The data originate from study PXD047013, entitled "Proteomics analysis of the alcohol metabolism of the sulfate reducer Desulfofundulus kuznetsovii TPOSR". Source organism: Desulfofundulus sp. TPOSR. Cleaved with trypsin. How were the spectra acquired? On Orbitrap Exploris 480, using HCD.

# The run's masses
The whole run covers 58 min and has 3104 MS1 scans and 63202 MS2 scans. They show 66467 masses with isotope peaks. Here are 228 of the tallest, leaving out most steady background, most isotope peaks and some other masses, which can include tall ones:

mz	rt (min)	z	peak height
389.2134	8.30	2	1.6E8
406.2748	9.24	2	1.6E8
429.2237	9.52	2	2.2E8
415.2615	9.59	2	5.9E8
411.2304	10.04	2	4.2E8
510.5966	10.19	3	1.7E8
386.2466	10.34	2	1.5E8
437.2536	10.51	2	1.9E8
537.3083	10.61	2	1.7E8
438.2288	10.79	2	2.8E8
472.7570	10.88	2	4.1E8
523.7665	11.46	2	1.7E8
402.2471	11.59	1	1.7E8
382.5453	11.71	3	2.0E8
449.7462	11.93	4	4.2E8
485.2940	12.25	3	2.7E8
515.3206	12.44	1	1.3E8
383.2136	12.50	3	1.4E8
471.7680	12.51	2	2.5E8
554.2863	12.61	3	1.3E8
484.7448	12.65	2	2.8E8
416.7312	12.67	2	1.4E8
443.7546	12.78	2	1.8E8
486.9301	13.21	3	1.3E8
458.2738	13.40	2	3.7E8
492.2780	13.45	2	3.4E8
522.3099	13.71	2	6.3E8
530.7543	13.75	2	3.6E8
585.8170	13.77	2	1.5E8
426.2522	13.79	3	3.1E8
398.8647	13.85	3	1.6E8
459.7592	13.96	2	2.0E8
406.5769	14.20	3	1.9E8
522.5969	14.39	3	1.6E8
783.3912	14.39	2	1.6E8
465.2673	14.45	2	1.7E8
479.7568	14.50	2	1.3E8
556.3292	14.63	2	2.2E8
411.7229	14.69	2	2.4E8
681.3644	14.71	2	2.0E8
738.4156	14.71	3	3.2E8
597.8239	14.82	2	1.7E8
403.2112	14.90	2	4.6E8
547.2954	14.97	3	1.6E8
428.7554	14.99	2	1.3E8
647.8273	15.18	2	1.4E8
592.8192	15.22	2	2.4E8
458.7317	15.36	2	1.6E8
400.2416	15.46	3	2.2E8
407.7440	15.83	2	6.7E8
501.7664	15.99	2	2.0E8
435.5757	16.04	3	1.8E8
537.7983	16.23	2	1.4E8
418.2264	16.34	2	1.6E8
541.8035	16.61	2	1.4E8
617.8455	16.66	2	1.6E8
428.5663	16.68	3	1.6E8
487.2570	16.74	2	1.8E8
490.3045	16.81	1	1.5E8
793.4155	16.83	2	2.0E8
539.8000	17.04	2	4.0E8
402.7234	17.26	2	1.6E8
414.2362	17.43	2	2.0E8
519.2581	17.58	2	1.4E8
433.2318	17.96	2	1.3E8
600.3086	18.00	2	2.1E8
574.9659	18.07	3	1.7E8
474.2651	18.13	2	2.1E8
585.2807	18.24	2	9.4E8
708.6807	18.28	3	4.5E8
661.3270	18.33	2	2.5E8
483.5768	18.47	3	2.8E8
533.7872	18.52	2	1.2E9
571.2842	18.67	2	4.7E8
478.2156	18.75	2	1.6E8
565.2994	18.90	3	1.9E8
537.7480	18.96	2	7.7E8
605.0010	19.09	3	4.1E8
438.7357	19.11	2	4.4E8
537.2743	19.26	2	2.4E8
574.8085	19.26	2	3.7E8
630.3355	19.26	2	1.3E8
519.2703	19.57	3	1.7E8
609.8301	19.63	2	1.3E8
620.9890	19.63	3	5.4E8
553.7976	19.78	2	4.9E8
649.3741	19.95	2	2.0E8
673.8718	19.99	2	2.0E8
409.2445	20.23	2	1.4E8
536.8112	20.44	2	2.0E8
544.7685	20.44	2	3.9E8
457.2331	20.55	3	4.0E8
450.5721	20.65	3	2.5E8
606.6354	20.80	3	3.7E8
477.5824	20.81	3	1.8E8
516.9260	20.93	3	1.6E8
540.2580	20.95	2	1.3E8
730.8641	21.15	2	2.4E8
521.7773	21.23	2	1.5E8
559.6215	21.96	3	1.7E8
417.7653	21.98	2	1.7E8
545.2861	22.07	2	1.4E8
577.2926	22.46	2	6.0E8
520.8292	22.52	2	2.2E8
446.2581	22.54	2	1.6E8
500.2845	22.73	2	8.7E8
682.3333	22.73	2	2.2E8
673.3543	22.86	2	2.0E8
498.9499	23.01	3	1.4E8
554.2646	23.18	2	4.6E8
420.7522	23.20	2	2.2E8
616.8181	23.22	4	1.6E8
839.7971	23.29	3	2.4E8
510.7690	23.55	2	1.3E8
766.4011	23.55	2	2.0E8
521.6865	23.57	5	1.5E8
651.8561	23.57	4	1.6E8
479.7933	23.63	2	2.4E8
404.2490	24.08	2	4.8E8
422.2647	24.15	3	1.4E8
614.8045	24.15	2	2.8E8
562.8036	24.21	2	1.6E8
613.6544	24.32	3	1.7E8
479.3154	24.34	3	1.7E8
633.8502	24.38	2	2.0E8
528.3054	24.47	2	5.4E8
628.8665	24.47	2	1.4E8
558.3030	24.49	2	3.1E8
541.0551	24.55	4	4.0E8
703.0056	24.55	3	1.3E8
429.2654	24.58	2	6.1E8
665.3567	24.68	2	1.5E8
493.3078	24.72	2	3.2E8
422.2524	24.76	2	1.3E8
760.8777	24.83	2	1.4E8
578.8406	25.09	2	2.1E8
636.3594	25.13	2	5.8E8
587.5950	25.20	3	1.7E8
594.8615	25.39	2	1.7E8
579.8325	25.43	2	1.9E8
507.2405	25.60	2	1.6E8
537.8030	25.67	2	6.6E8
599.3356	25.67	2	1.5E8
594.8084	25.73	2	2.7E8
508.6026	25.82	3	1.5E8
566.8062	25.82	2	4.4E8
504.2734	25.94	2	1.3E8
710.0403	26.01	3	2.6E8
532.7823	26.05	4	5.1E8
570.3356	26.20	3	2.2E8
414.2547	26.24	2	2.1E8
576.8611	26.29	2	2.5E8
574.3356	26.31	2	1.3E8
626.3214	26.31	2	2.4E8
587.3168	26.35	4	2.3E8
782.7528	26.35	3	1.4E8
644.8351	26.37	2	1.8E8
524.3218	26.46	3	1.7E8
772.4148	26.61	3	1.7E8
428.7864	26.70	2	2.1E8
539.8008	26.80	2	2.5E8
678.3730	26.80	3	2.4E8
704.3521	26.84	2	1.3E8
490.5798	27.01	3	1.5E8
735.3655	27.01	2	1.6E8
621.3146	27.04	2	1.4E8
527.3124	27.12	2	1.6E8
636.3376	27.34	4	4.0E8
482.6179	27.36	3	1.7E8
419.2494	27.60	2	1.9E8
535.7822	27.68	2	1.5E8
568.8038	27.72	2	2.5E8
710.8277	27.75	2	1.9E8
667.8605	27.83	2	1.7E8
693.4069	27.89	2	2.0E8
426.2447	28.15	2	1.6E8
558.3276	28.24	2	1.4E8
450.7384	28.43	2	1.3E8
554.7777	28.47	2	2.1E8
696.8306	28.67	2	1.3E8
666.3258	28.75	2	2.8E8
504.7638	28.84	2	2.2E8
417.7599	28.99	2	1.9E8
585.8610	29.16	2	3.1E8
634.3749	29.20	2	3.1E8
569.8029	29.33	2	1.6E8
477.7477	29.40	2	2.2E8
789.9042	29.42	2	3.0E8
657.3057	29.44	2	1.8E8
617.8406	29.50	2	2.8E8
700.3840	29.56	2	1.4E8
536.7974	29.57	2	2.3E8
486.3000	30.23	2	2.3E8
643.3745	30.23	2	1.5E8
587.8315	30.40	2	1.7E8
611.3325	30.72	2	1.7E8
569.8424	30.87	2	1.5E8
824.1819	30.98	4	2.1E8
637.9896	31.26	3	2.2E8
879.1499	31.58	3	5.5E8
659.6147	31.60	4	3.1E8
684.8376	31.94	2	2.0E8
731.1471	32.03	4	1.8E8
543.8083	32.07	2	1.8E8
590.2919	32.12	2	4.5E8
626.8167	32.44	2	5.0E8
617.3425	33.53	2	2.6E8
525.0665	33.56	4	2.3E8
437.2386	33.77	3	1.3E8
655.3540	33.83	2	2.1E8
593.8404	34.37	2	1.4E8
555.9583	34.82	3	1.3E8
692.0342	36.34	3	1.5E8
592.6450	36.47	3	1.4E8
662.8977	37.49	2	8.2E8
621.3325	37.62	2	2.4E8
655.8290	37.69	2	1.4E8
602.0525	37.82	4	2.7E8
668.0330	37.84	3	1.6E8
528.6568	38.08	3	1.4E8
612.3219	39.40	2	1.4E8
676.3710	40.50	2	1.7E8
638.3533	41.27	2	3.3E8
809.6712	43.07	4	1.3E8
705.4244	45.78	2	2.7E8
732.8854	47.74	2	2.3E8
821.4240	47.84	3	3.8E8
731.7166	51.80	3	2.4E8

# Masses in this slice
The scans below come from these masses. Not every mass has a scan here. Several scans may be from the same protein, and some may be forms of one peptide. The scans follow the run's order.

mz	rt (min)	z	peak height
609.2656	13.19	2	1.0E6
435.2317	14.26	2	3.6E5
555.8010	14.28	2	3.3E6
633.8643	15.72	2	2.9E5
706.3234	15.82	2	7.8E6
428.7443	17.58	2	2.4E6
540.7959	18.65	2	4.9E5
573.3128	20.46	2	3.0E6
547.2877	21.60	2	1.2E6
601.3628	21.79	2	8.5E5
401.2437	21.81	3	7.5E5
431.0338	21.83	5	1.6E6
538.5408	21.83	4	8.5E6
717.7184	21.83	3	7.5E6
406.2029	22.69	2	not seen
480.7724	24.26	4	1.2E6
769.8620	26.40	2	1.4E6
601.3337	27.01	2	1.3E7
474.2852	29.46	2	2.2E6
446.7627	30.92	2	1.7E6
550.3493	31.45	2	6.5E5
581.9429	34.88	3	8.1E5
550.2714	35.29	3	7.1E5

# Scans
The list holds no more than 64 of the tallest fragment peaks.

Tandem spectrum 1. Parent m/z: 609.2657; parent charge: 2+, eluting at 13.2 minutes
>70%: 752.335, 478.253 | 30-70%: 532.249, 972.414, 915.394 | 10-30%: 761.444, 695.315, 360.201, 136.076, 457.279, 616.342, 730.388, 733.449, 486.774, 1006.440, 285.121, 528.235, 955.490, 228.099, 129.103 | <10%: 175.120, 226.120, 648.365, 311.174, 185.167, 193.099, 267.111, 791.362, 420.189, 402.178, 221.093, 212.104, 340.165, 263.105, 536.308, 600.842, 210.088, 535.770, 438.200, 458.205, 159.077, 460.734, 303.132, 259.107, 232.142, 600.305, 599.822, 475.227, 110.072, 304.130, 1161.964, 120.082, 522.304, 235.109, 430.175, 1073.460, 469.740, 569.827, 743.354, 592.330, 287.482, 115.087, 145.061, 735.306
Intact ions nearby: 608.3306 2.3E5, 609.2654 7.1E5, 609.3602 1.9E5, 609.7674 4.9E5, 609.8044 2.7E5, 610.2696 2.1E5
Putative peptide: GSTGYGYGDQGR - secure
Peak labels:
175.120 → y(1)
232.142 → y(2)
360.201 → y(3)
475.227 → y(4)
532.249 → y(5)
695.315 → y(6)
752.335 → y(7)
915.394 → y(8)
458.205 → y(8)^2+
972.414 → y(9)
1073.460 → y(10)
145.061 → b(2)
303.132 → b(4)
735.306 → y(7)-NH3
528.235 → y(10)-H2O^2+
228.099 → b(3)-H2O
285.121 → b(4)-H2O
159.077 → internal-TG
193.099 → internal-GY-CO
221.093 → internal-GY
136.076 → immonium Y

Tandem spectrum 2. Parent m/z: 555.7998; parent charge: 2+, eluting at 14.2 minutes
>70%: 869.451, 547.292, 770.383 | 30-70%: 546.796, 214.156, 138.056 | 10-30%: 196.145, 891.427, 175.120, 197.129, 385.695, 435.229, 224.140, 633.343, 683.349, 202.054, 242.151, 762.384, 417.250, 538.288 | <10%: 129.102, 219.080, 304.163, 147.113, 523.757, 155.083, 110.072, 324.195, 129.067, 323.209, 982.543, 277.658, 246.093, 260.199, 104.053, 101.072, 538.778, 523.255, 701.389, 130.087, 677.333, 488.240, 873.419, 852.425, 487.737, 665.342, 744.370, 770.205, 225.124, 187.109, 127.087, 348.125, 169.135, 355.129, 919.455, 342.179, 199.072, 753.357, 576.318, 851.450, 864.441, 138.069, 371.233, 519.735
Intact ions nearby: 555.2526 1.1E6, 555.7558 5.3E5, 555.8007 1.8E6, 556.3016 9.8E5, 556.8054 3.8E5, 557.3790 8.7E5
Putative peptide: QIVSEHLER - secure
Peak labels:
175.120 → y(1)
304.163 → y(2)
417.250 → y(3)
277.658 → y(4)^2+
683.349 → y(5)
342.179 → y(5)^2+
770.383 → y(6)
385.695 → y(6)^2+
869.451 → y(7)
435.229 → y(7)^2+
982.543 → y(8)
242.151 → b(2)
665.342 → y(5)-H2O
753.357 → y(6)-NH3
852.425 → y(7)-NH3
224.140 → b(2)-H2O
225.124 → b(2)-NH3
323.209 → b(3)-H2O
324.195 → b(3)-NH3
677.333 → b(6)-NH3
919.455 → b(8)-NH3
101.072 → a(1)
214.156 → a(2)
546.796 → prec-H2O^2+
547.292 → prec-NH3^2+
187.109 → internal-VS
110.072 → immonium H

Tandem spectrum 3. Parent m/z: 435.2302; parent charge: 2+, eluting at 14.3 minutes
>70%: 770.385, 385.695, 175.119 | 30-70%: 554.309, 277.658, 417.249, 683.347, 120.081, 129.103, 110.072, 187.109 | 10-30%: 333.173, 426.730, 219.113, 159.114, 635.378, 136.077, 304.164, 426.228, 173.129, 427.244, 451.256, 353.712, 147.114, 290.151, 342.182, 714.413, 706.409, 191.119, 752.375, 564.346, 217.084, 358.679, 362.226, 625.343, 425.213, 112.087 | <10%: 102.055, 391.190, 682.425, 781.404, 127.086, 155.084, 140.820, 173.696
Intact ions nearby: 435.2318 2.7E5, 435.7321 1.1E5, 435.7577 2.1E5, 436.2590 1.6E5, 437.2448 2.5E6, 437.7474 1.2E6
Against scan 2, the neutral mass is about 241.14 Da lighter. The two peak together, so the shorter may have broken off the longer in the ion source. The peaks in common include scan 2's y(1), y(2), y(3), y(4)^2+, y(5), y(5)^2+, y(6) and y(6)^2+.
Putative peptide: VSEHLER - secure
Peak labels:
175.119 → y(1)
304.164 → y(2)
417.249 → y(3)
554.309 → y(4)
277.658 → y(4)^2+
683.347 → y(5)
342.182 → y(5)^2+
770.385 → y(6)
385.695 → y(6)^2+
187.109 → b(2)
333.173 → y(5)-H2O^2+
752.375 → y(6)-H2O
159.114 → a(2)
426.228 → prec-H2O^2+
217.084 → internal-SE
102.055 → immonium E
110.072 → immonium H
112.087 → immonium R-NH3

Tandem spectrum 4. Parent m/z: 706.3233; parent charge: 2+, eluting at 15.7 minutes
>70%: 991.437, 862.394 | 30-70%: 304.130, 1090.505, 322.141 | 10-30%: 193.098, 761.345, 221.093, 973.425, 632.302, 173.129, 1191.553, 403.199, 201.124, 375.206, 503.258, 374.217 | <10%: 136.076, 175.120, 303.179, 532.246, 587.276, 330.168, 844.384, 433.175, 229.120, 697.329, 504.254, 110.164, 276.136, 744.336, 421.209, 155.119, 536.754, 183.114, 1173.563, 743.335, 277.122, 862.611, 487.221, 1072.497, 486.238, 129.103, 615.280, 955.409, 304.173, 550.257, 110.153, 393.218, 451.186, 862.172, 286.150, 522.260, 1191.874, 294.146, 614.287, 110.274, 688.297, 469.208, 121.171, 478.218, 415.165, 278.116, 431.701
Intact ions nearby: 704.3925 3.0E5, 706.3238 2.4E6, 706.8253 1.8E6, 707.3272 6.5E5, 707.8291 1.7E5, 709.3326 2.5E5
Putative peptide: GYTVETEEEAQR - secure
Peak labels:
175.120 → y(1)
303.179 → y(2)
374.217 → y(3)
503.258 → y(4)
632.302 → y(5)
761.345 → y(6)
862.394 → y(7)
431.701 → y(7)^2+
991.437 → y(8)
1090.505 → y(9)
1191.553 → y(10)
221.093 → b(2)
322.141 → b(3)
421.209 → b(4)
550.257 → b(5)
286.150 → y(2)-NH3
486.238 → y(4)-NH3
614.287 → y(5)-H2O
615.280 → y(5)-NH3
743.335 → y(6)-H2O
844.384 → y(7)-H2O
973.425 → y(8)-H2O
487.221 → y(8)-H2O^2+
1072.497 → y(9)-H2O
536.754 → y(9)-H2O^2+
587.276 → y(10)-H2O^2+
304.130 → b(3)-H2O
403.199 → b(4)-H2O
532.246 → b(5)-H2O
193.098 → a(2)
294.146 → a(3)
393.218 → a(4)
522.260 → a(5)
173.129 → internal-TV-CO
183.114 → internal-TV-H2O
201.124 → internal-TV
229.120 → internal-VE
330.168 → internal-TVE
136.076 → immonium Y

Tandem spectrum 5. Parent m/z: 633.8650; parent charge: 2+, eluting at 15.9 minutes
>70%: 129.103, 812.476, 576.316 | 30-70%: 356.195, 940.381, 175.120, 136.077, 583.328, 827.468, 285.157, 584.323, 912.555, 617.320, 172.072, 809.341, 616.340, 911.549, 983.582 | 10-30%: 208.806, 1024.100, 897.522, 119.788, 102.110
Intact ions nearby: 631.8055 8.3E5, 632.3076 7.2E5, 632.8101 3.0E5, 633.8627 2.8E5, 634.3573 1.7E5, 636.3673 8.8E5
Putative peptide: GNIAVTKPDVPR - secure
Peak labels:
175.120 → y(1)
583.328 → y(5)
812.476 → y(7)
911.549 → y(8)
172.072 → b(2)
285.157 → b(3)
356.195 → b(4)

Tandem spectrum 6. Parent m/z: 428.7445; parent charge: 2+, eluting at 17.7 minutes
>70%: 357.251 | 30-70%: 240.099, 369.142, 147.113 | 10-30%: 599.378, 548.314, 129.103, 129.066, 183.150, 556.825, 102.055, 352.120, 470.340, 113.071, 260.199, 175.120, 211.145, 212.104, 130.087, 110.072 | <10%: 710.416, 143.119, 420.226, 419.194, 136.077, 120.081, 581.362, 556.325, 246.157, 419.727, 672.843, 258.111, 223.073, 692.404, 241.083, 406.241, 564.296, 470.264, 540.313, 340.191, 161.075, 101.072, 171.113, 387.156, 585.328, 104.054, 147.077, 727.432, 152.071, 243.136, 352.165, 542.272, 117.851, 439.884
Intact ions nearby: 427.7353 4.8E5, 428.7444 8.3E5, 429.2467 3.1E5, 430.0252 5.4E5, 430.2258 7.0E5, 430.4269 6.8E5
Putative peptide: EQELPIK - secure
Peak labels:
147.113 → y(1)
260.199 → y(2)
357.251 → y(3)
470.340 → y(4)
599.378 → y(5)
727.432 → y(6)
258.111 → b(2)
387.156 → b(3)
129.103 → y(1)-H2O
130.087 → y(1)-NH3
581.362 → y(5)-H2O
710.416 → y(6)-NH3
240.099 → b(2)-H2O
241.083 → b(2)-NH3
369.142 → b(3)-H2O
102.055 → a(1)
420.226 → prec-NH3^2+
183.150 → internal-LP-CO
211.145 → internal-LP
243.136 → internal-EL
340.191 → internal-ELP
101.072 → immonium Q

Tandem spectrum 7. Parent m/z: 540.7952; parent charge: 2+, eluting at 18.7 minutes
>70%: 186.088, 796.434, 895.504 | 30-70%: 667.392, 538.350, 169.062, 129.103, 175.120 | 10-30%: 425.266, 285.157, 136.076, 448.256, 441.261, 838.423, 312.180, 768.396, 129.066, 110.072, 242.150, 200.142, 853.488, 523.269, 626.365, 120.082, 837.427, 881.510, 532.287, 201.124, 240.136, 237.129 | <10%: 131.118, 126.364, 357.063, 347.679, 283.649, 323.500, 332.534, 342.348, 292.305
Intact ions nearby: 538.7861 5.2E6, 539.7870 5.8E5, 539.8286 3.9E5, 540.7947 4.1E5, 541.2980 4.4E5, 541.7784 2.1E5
Putative peptide: GQVEEILHR - secure
Peak labels:
175.120 → y(1)
312.180 → y(2)
425.266 → y(3)
538.350 → y(4)
667.392 → y(5)
796.434 → y(6)
895.504 → y(7)
448.256 → y(7)^2+
186.088 → b(2)
285.157 → b(3)
169.062 → b(2)-NH3
532.287 → prec-NH3^2+
110.072 → immonium H

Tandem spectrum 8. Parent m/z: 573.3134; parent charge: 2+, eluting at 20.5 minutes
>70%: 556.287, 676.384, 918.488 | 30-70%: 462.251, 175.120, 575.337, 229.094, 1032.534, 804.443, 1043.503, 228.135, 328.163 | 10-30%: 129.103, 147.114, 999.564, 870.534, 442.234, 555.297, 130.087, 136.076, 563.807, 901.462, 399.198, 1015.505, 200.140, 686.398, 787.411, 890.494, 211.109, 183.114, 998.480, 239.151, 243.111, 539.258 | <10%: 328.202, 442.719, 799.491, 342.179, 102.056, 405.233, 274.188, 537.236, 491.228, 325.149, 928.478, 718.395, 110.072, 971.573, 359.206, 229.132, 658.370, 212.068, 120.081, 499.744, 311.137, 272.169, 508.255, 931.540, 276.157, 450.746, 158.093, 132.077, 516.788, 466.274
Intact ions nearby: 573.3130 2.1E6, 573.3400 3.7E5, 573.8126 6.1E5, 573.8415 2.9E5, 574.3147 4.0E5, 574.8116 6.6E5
Putative peptide: INNQTLGMVR - secure
Peak labels:
175.120 → y(1)
274.188 → y(2)
405.233 → y(3)
462.251 → y(4)
575.337 → y(5)
676.384 → y(6)
804.443 → y(7)
918.488 → y(8)
1032.534 → y(9)
228.135 → b(2)
342.179 → b(3)
158.093 → y(1)-NH3
658.370 → y(6)-H2O
787.411 → y(7)-NH3
901.462 → y(8)-NH3
450.746 → y(8)-H2O^2+
1015.505 → y(9)-NH3
508.255 → y(9)-NH3^2+
211.109 → b(2)-NH3
325.149 → b(3)-NH3
200.140 → a(2)
229.094 → internal-NN
243.111 → internal-NQ

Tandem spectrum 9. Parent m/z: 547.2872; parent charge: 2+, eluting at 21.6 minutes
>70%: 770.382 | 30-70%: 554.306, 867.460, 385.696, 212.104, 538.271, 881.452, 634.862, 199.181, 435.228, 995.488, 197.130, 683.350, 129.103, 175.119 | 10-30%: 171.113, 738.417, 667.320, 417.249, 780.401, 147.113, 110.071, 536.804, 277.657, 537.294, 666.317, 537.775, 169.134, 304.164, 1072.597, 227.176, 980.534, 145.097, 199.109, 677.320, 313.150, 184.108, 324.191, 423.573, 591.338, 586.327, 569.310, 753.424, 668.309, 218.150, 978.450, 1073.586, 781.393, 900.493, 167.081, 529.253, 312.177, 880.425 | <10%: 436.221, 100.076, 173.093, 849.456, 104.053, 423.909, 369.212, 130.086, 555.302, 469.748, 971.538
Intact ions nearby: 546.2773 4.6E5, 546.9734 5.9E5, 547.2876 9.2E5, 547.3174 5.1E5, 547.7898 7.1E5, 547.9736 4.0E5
Relative to scan 2, the neutral mass is about 17.03 Da lighter. Recurring here: that scan's y(1), y(2), y(3), y(4)^2+, y(5), y(6), y(6)^2+ and y(7)^2+.
Putative peptide: [Gln->pyro-Glu]-QIVSEHLER - secure
Peak labels:
175.119 → y(1)
304.164 → y(2)
417.249 → y(3)
554.306 → y(4)
277.657 → y(4)^2+
683.350 → y(5)
770.382 → y(6)
385.696 → y(6)^2+
435.228 → y(7)^2+
324.191 → b(3)
677.320 → b(6)
666.317 → y(5)-NH3
197.130 → a(2)
110.071 → immonium H

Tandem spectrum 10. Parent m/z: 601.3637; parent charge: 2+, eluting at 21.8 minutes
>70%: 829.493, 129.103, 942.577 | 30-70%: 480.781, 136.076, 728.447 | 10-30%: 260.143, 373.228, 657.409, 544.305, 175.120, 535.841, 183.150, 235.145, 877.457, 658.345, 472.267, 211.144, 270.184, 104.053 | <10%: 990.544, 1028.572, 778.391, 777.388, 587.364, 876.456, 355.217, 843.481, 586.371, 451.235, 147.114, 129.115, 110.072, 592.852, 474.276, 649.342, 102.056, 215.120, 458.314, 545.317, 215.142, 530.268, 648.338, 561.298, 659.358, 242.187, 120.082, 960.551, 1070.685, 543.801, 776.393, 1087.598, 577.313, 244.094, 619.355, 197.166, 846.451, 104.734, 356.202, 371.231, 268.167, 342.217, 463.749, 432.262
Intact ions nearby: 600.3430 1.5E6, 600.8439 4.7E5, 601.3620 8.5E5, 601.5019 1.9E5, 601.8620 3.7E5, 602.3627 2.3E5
Putative peptide: MKITAAQALVR - secure
Peak labels:
175.120 → y(1)
458.314 → y(4)
586.371 → y(5)
657.409 → y(6)
728.447 → y(7)
829.493 → y(8)
942.577 → y(9)
1070.685 → y(10)
535.841 → y(10)^2+
260.143 → b(2)
373.228 → b(3)
474.276 → b(4)
545.317 → b(5)
355.217 → b(3)-H2O
356.202 → b(3)-NH3
592.852 → prec-NH3^2+
215.142 → internal-IT
242.187 → internal-KI
104.053 → immonium M
129.115 → immonium R

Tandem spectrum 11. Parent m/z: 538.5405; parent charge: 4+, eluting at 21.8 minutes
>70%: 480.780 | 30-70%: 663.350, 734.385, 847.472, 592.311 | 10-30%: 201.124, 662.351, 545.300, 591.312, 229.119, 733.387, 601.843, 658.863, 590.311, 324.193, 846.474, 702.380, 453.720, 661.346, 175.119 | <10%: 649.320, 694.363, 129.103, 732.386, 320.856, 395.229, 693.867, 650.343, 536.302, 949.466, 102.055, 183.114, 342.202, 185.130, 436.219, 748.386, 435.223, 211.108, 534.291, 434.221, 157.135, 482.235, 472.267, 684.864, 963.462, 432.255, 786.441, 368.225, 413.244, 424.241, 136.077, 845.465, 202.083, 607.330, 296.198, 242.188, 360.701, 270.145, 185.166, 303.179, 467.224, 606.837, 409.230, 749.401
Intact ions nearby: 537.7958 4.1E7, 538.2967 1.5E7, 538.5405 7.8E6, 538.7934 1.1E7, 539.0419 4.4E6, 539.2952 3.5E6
Putative peptide: IKEYDVSNLEPQVARPHR - secure
Peak labels:
175.119 → y(1)
409.230 → y(3)
368.225 → y(6)^2+
432.255 → y(7)^2+
480.780 → y(8)^2+
320.856 → y(8)^3+
545.300 → y(9)^2+
601.843 → y(10)^2+
658.863 → y(11)^2+
702.380 → y(12)^2+
242.188 → b(2)
534.291 → b(4)
649.320 → b(5)
748.386 → b(6)
949.466 → b(8)
846.474 → y(7)-NH3
472.267 → y(8)-NH3^2+
650.343 → y(11)-NH3^2+
693.867 → y(12)-NH3^2+
102.055 → immonium E
136.077 → immonium Y
694.363 → y(12)-NH3^2+ iso1

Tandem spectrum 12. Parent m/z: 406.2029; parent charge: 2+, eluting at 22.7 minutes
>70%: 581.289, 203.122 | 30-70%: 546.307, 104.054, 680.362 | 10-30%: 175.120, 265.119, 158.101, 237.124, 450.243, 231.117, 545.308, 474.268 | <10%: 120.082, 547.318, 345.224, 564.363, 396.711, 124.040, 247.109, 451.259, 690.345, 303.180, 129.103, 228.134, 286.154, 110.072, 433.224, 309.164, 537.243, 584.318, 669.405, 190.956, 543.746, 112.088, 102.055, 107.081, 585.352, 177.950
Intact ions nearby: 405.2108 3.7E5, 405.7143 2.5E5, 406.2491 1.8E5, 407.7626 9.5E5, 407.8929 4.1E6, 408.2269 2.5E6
Putative peptide: VMMFAGR - probable
Peak labels:
175.120 → y(1)
303.180 → y(3)
450.243 → y(4)
581.289 → y(5)
231.117 → b(2)
286.154 → y(3)-NH3
433.224 → y(4)-NH3
203.122 → a(2)
104.054 → immonium M
112.088 → immonium R-NH3
120.082 → immonium F

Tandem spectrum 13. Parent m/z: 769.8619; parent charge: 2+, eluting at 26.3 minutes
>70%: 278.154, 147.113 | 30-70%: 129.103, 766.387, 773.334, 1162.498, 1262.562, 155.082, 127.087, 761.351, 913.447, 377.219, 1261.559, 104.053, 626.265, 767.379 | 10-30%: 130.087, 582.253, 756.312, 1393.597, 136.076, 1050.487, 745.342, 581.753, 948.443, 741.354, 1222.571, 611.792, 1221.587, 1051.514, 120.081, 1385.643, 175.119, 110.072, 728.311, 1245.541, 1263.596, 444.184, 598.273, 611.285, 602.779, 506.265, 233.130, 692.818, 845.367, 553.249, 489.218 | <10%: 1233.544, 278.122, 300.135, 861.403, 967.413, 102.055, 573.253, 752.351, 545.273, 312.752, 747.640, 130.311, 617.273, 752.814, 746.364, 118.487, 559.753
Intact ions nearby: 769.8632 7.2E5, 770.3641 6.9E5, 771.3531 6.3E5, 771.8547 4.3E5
Putative peptide: GPYGNHFPYEVMK - secure
Peak labels:
147.113 → y(1)
278.154 → y(2)
377.219 → y(3)
506.265 → y(4)
766.387 → y(6)
913.447 → y(7)
1221.587 → y(10)
611.285 → y(10)^2+
692.818 → y(11)^2+
741.354 → y(12)^2+
155.082 → b(2)
489.218 → b(5)
626.265 → b(6)
773.334 → b(7)
1162.498 → b(10)
581.753 → b(10)^2+
1261.559 → b(11)
129.103 → y(1)-H2O
130.087 → y(1)-NH3
602.779 → y(10)-NH3^2+
300.135 → b(3)-H2O
756.312 → b(7)-NH3
127.087 → a(2)
598.273 → a(6)
745.342 → a(7)
761.351 → prec-NH3^2+
102.055 → immonium E
104.053 → immonium M
110.072 → immonium H
120.081 → immonium F
136.076 → immonium Y
582.253 → b(10)^2+ iso1
611.792 → y(10)^2+ iso1
1262.562 → b(11) iso1

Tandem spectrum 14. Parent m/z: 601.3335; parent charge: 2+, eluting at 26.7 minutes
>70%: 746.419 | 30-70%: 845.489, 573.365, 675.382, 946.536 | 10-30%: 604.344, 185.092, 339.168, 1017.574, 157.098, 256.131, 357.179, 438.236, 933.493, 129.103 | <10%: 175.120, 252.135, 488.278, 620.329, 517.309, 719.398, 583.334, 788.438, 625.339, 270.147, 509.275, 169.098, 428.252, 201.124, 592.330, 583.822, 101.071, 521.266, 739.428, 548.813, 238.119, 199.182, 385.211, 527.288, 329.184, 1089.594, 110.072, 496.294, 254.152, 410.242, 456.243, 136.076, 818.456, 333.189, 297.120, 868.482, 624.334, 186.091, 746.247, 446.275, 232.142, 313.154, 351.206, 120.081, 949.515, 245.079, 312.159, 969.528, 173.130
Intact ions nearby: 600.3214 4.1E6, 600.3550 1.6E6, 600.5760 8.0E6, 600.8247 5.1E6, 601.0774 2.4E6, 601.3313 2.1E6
Putative peptide: SPATVAASALTGR - secure
Peak labels:
175.120 → y(1)
232.142 → y(2)
333.189 → y(3)
446.275 → y(4)
517.309 → y(5)
604.344 → y(6)
675.382 → y(7)
746.419 → y(8)
845.489 → y(9)
946.536 → y(10)
1017.574 → y(11)
185.092 → b(2)
256.131 → b(3)
357.179 → b(4)
456.243 → b(5)
527.288 → b(6)
548.813 → y(12)-H2O^2+
238.119 → b(3)-H2O
339.168 → b(4)-H2O
438.236 → b(5)-H2O
509.275 → b(6)-H2O
157.098 → a(2)
329.184 → a(4)
428.252 → a(5)
592.330 → prec-H2O^2+
169.098 → internal-PA
173.130 → internal-TV-CO
201.124 → internal-TV
252.135 → internal-PAT-H2O
270.147 → internal-PAT

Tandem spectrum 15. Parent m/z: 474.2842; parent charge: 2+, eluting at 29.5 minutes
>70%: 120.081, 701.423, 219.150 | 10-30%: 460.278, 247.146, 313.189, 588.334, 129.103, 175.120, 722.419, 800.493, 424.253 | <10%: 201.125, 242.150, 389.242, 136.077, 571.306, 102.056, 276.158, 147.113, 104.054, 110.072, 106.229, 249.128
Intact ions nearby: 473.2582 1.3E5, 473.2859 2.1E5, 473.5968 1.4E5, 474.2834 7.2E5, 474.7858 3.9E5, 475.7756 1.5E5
Putative peptide: FVLQALEK - secure
Peak labels:
147.113 → y(1)
276.158 → y(2)
389.242 → y(3)
460.278 → y(4)
588.334 → y(5)
701.423 → y(6)
800.493 → y(7)
247.146 → b(2)
129.103 → y(1)-H2O
571.306 → y(5)-NH3
219.150 → a(2)
242.150 → internal-LQ
313.189 → internal-LQA
102.056 → immonium E
120.081 → immonium F

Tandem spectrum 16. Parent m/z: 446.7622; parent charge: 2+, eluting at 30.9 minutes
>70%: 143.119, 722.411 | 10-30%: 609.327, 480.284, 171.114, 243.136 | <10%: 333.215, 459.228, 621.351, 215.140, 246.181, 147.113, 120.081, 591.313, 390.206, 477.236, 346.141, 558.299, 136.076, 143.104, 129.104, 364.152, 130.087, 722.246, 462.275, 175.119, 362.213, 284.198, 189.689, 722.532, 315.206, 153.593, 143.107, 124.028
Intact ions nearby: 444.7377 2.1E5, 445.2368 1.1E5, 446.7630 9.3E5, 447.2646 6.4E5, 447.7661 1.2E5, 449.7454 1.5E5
Putative peptide: GLLEFSVK - uncertain; or GILEFSVK - uncertain
Peak labels, assuming the first:
147.113 → y(1)
246.181 → y(2)
333.215 → y(3)
480.284 → y(4)
609.327 → y(5)
722.411 → y(6)
171.114 → b(2)
284.198 → b(3)
129.104 → y(1)-H2O
130.087 → y(1)-NH3
315.206 → y(3)-H2O
462.275 → y(4)-H2O
591.313 → y(5)-H2O
143.119 → a(2)
215.140 → internal-LE-CO
243.136 → internal-LE
346.141 → internal-EFS-H2O
364.152 → internal-EFS
390.206 → internal-LEF
477.236 → internal-LEFS
120.081 → immonium F

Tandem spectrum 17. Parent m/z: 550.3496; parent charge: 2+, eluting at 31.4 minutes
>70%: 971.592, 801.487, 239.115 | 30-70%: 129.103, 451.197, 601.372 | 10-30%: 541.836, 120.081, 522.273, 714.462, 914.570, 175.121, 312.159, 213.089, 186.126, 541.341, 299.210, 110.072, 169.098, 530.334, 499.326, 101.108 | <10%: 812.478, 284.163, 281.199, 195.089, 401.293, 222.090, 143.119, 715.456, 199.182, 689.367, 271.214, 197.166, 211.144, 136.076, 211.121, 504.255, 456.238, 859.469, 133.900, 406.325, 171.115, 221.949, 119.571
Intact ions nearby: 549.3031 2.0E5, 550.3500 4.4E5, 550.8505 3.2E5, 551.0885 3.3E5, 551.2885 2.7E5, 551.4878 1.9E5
Putative peptide: KGISLAELIR - secure
Peak labels:
175.121 → y(1)
401.293 → y(3)
530.334 → y(4)
601.372 → y(5)
714.462 → y(6)
801.487 → y(7)
914.570 → y(8)
971.592 → y(9)
186.126 → b(2)
299.210 → b(3)
499.326 → b(5)
812.478 → b(8)
169.098 → b(2)-NH3
281.199 → b(3)-H2O
101.108 → a(1)
271.214 → a(3)
541.341 → prec-H2O^2+
541.836 → prec-NH3^2+
143.119 → internal-GI-CO
171.115 → internal-GI

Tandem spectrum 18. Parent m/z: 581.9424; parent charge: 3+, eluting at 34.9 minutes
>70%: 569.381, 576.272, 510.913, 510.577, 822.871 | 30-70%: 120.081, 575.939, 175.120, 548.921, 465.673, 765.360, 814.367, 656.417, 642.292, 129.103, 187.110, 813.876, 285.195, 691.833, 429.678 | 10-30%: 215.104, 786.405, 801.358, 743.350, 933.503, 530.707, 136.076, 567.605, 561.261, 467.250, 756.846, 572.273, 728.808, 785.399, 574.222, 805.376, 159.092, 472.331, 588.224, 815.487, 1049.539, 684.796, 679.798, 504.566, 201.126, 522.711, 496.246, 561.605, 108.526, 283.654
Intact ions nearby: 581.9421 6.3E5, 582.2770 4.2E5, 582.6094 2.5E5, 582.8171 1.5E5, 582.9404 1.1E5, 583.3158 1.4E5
Putative peptide: VDFVMGQDGTSPLAIR, carrying a calcium ion in place of two protons (+37.947 Da) at an undetermined site - probable
Peak labels:
175.120 → y(1)
472.331 → y(4)
569.381 → y(5)
285.195 → y(5)^2+
656.417 → y(6)
642.292 → y(12)^2+
691.833 → y(13)^2+
765.360 → y(14)^2+
510.577 → y(14)^3+
822.871 → y(15)^2+
548.921 → y(15)^3+
215.104 → b(2)
756.846 → y(14)-NH3^2+
813.876 → y(15)-H2O^2+
814.367 → y(15)-NH3^2+
187.110 → a(2)
575.939 → prec-H2O^3+
576.272 → prec-NH3^3+
120.081 → immonium F
510.913 → y(14)^3+ iso1

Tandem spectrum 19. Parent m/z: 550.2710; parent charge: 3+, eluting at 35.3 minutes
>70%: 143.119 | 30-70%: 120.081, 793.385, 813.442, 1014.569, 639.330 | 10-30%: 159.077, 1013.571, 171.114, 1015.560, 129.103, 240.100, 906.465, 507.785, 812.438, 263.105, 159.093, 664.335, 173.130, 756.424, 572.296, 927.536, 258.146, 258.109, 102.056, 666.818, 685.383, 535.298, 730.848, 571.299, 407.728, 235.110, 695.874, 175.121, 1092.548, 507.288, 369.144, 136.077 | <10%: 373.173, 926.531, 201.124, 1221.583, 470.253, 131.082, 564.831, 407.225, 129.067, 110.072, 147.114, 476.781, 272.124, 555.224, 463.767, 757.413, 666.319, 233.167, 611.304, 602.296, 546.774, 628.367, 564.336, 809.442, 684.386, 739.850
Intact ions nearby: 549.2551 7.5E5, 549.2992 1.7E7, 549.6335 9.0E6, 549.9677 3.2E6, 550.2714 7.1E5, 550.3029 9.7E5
Putative peptide: no reliable match

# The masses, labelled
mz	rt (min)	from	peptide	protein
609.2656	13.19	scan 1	GSTGYGYGDQGR	Cystathionine beta-lyase family protein involved in aluminum resistance (A0A1M6BM43)
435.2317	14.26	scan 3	VSEHLER	Ribbon-helix-helix protein, copG family (A0A1M6I021)
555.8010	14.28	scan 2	QIVSEHLER	Ribbon-helix-helix protein, copG family (A0A1M6I021)
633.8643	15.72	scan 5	GNIAVTKPDVPR	ATP-binding cassette domain-containing protein (A0A6N7IPS9)
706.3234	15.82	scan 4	GYTVETEEEAQR	Acetolactate synthase (A0A1M6E5D1)
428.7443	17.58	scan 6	EQELPIK	Acetolactate synthase (A0A1M6E5D1)
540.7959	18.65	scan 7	GQVEEILHR	ATP-binding cassette domain-containing protein (A0A6N7IPS9)
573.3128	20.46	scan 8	INNQTLGMVR	Acetolactate synthase (A0A1M6E5D1)
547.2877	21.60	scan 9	[Gln->pyro-Glu]-QIVSEHLER	Ribbon-helix-helix protein, copG family (A0A1M6I021)
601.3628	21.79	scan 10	MKITAAQALVR	Acetolactate synthase (A0A1M6E5D1)
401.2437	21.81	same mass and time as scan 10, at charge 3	MKITAAQALVR	Acetolactate synthase (A0A1M6E5D1)
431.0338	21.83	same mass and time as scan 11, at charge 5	IKEYDVSNLEPQVARPHR	leuC
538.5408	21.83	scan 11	IKEYDVSNLEPQVARPHR	leuC
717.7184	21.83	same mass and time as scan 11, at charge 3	IKEYDVSNLEPQVARPHR	leuC
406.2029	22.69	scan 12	VMMFAGR	ATP-binding cassette domain-containing protein (A0A6N7IPS9)
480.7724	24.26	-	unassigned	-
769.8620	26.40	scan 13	GPYGNHFPYEVMK	Hydrogenase (A0A6N7ITF9)
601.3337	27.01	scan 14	SPATVAASALTGR	leuC
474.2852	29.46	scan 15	FVLQALEK	Hydrogenase (A0A6N7ITF9)
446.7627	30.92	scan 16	GLLEFSVK (I or L uncertain)	Hydrogenase (A0A6N7ITF9)
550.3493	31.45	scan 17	KGISLAELIR	Ribbon-helix-helix protein, copG family (A0A1M6I021)
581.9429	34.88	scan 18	VDFVMGQDGTSPLAIR with a calcium ion in place of two protons (+37.947 Da); the site is not settled	leuC
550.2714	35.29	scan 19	unassigned	-

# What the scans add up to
- Scans 2, 3, 9 and 17: 3 peptides of Ribbon-helix-helix protein, copG family (SAMN02745219_02162, A0A1M6I021, Desulfofundulus thermosubterraneus). These scans cover residues 23-41 of its 84 residues.
- Scans 4, 6, 8 and 10: 4 peptides of Acetolactate synthase (SAMN02745219_01101, A0A1M6E5D1, Desulfofundulus thermosubterraneus). These scans cover residues 1-11, 451-457, 461-470 and 503-514 of its 554 residues.
- Scans 5, 7 and 12: 3 peptides of ATP-binding cassette domain-containing protein (GFC01_06505, A0A6N7IPS9, Desulfofundulus thermobenzoicus). These scans cover residues 275-286, 411-419 and 503-509 of its 581 residues.
- Scans 11, 14 and 18: 3 peptides of 3-isopropylmalate dehydratase large subunit (leuC, A0A1M6ISZ5, Desulfofundulus thermosubterraneus). These scans cover residues 28-43, 257-274 and 397-409 of its 418 residues.
- Scans 13, 15 and 16: 3 peptides of Hydrogenase (GFC01_14075, A0A6N7ITF9, Desulfofundulus thermobenzoicus). These scans cover residues 73-80, 102-114 and 224-231 of its 283 residues.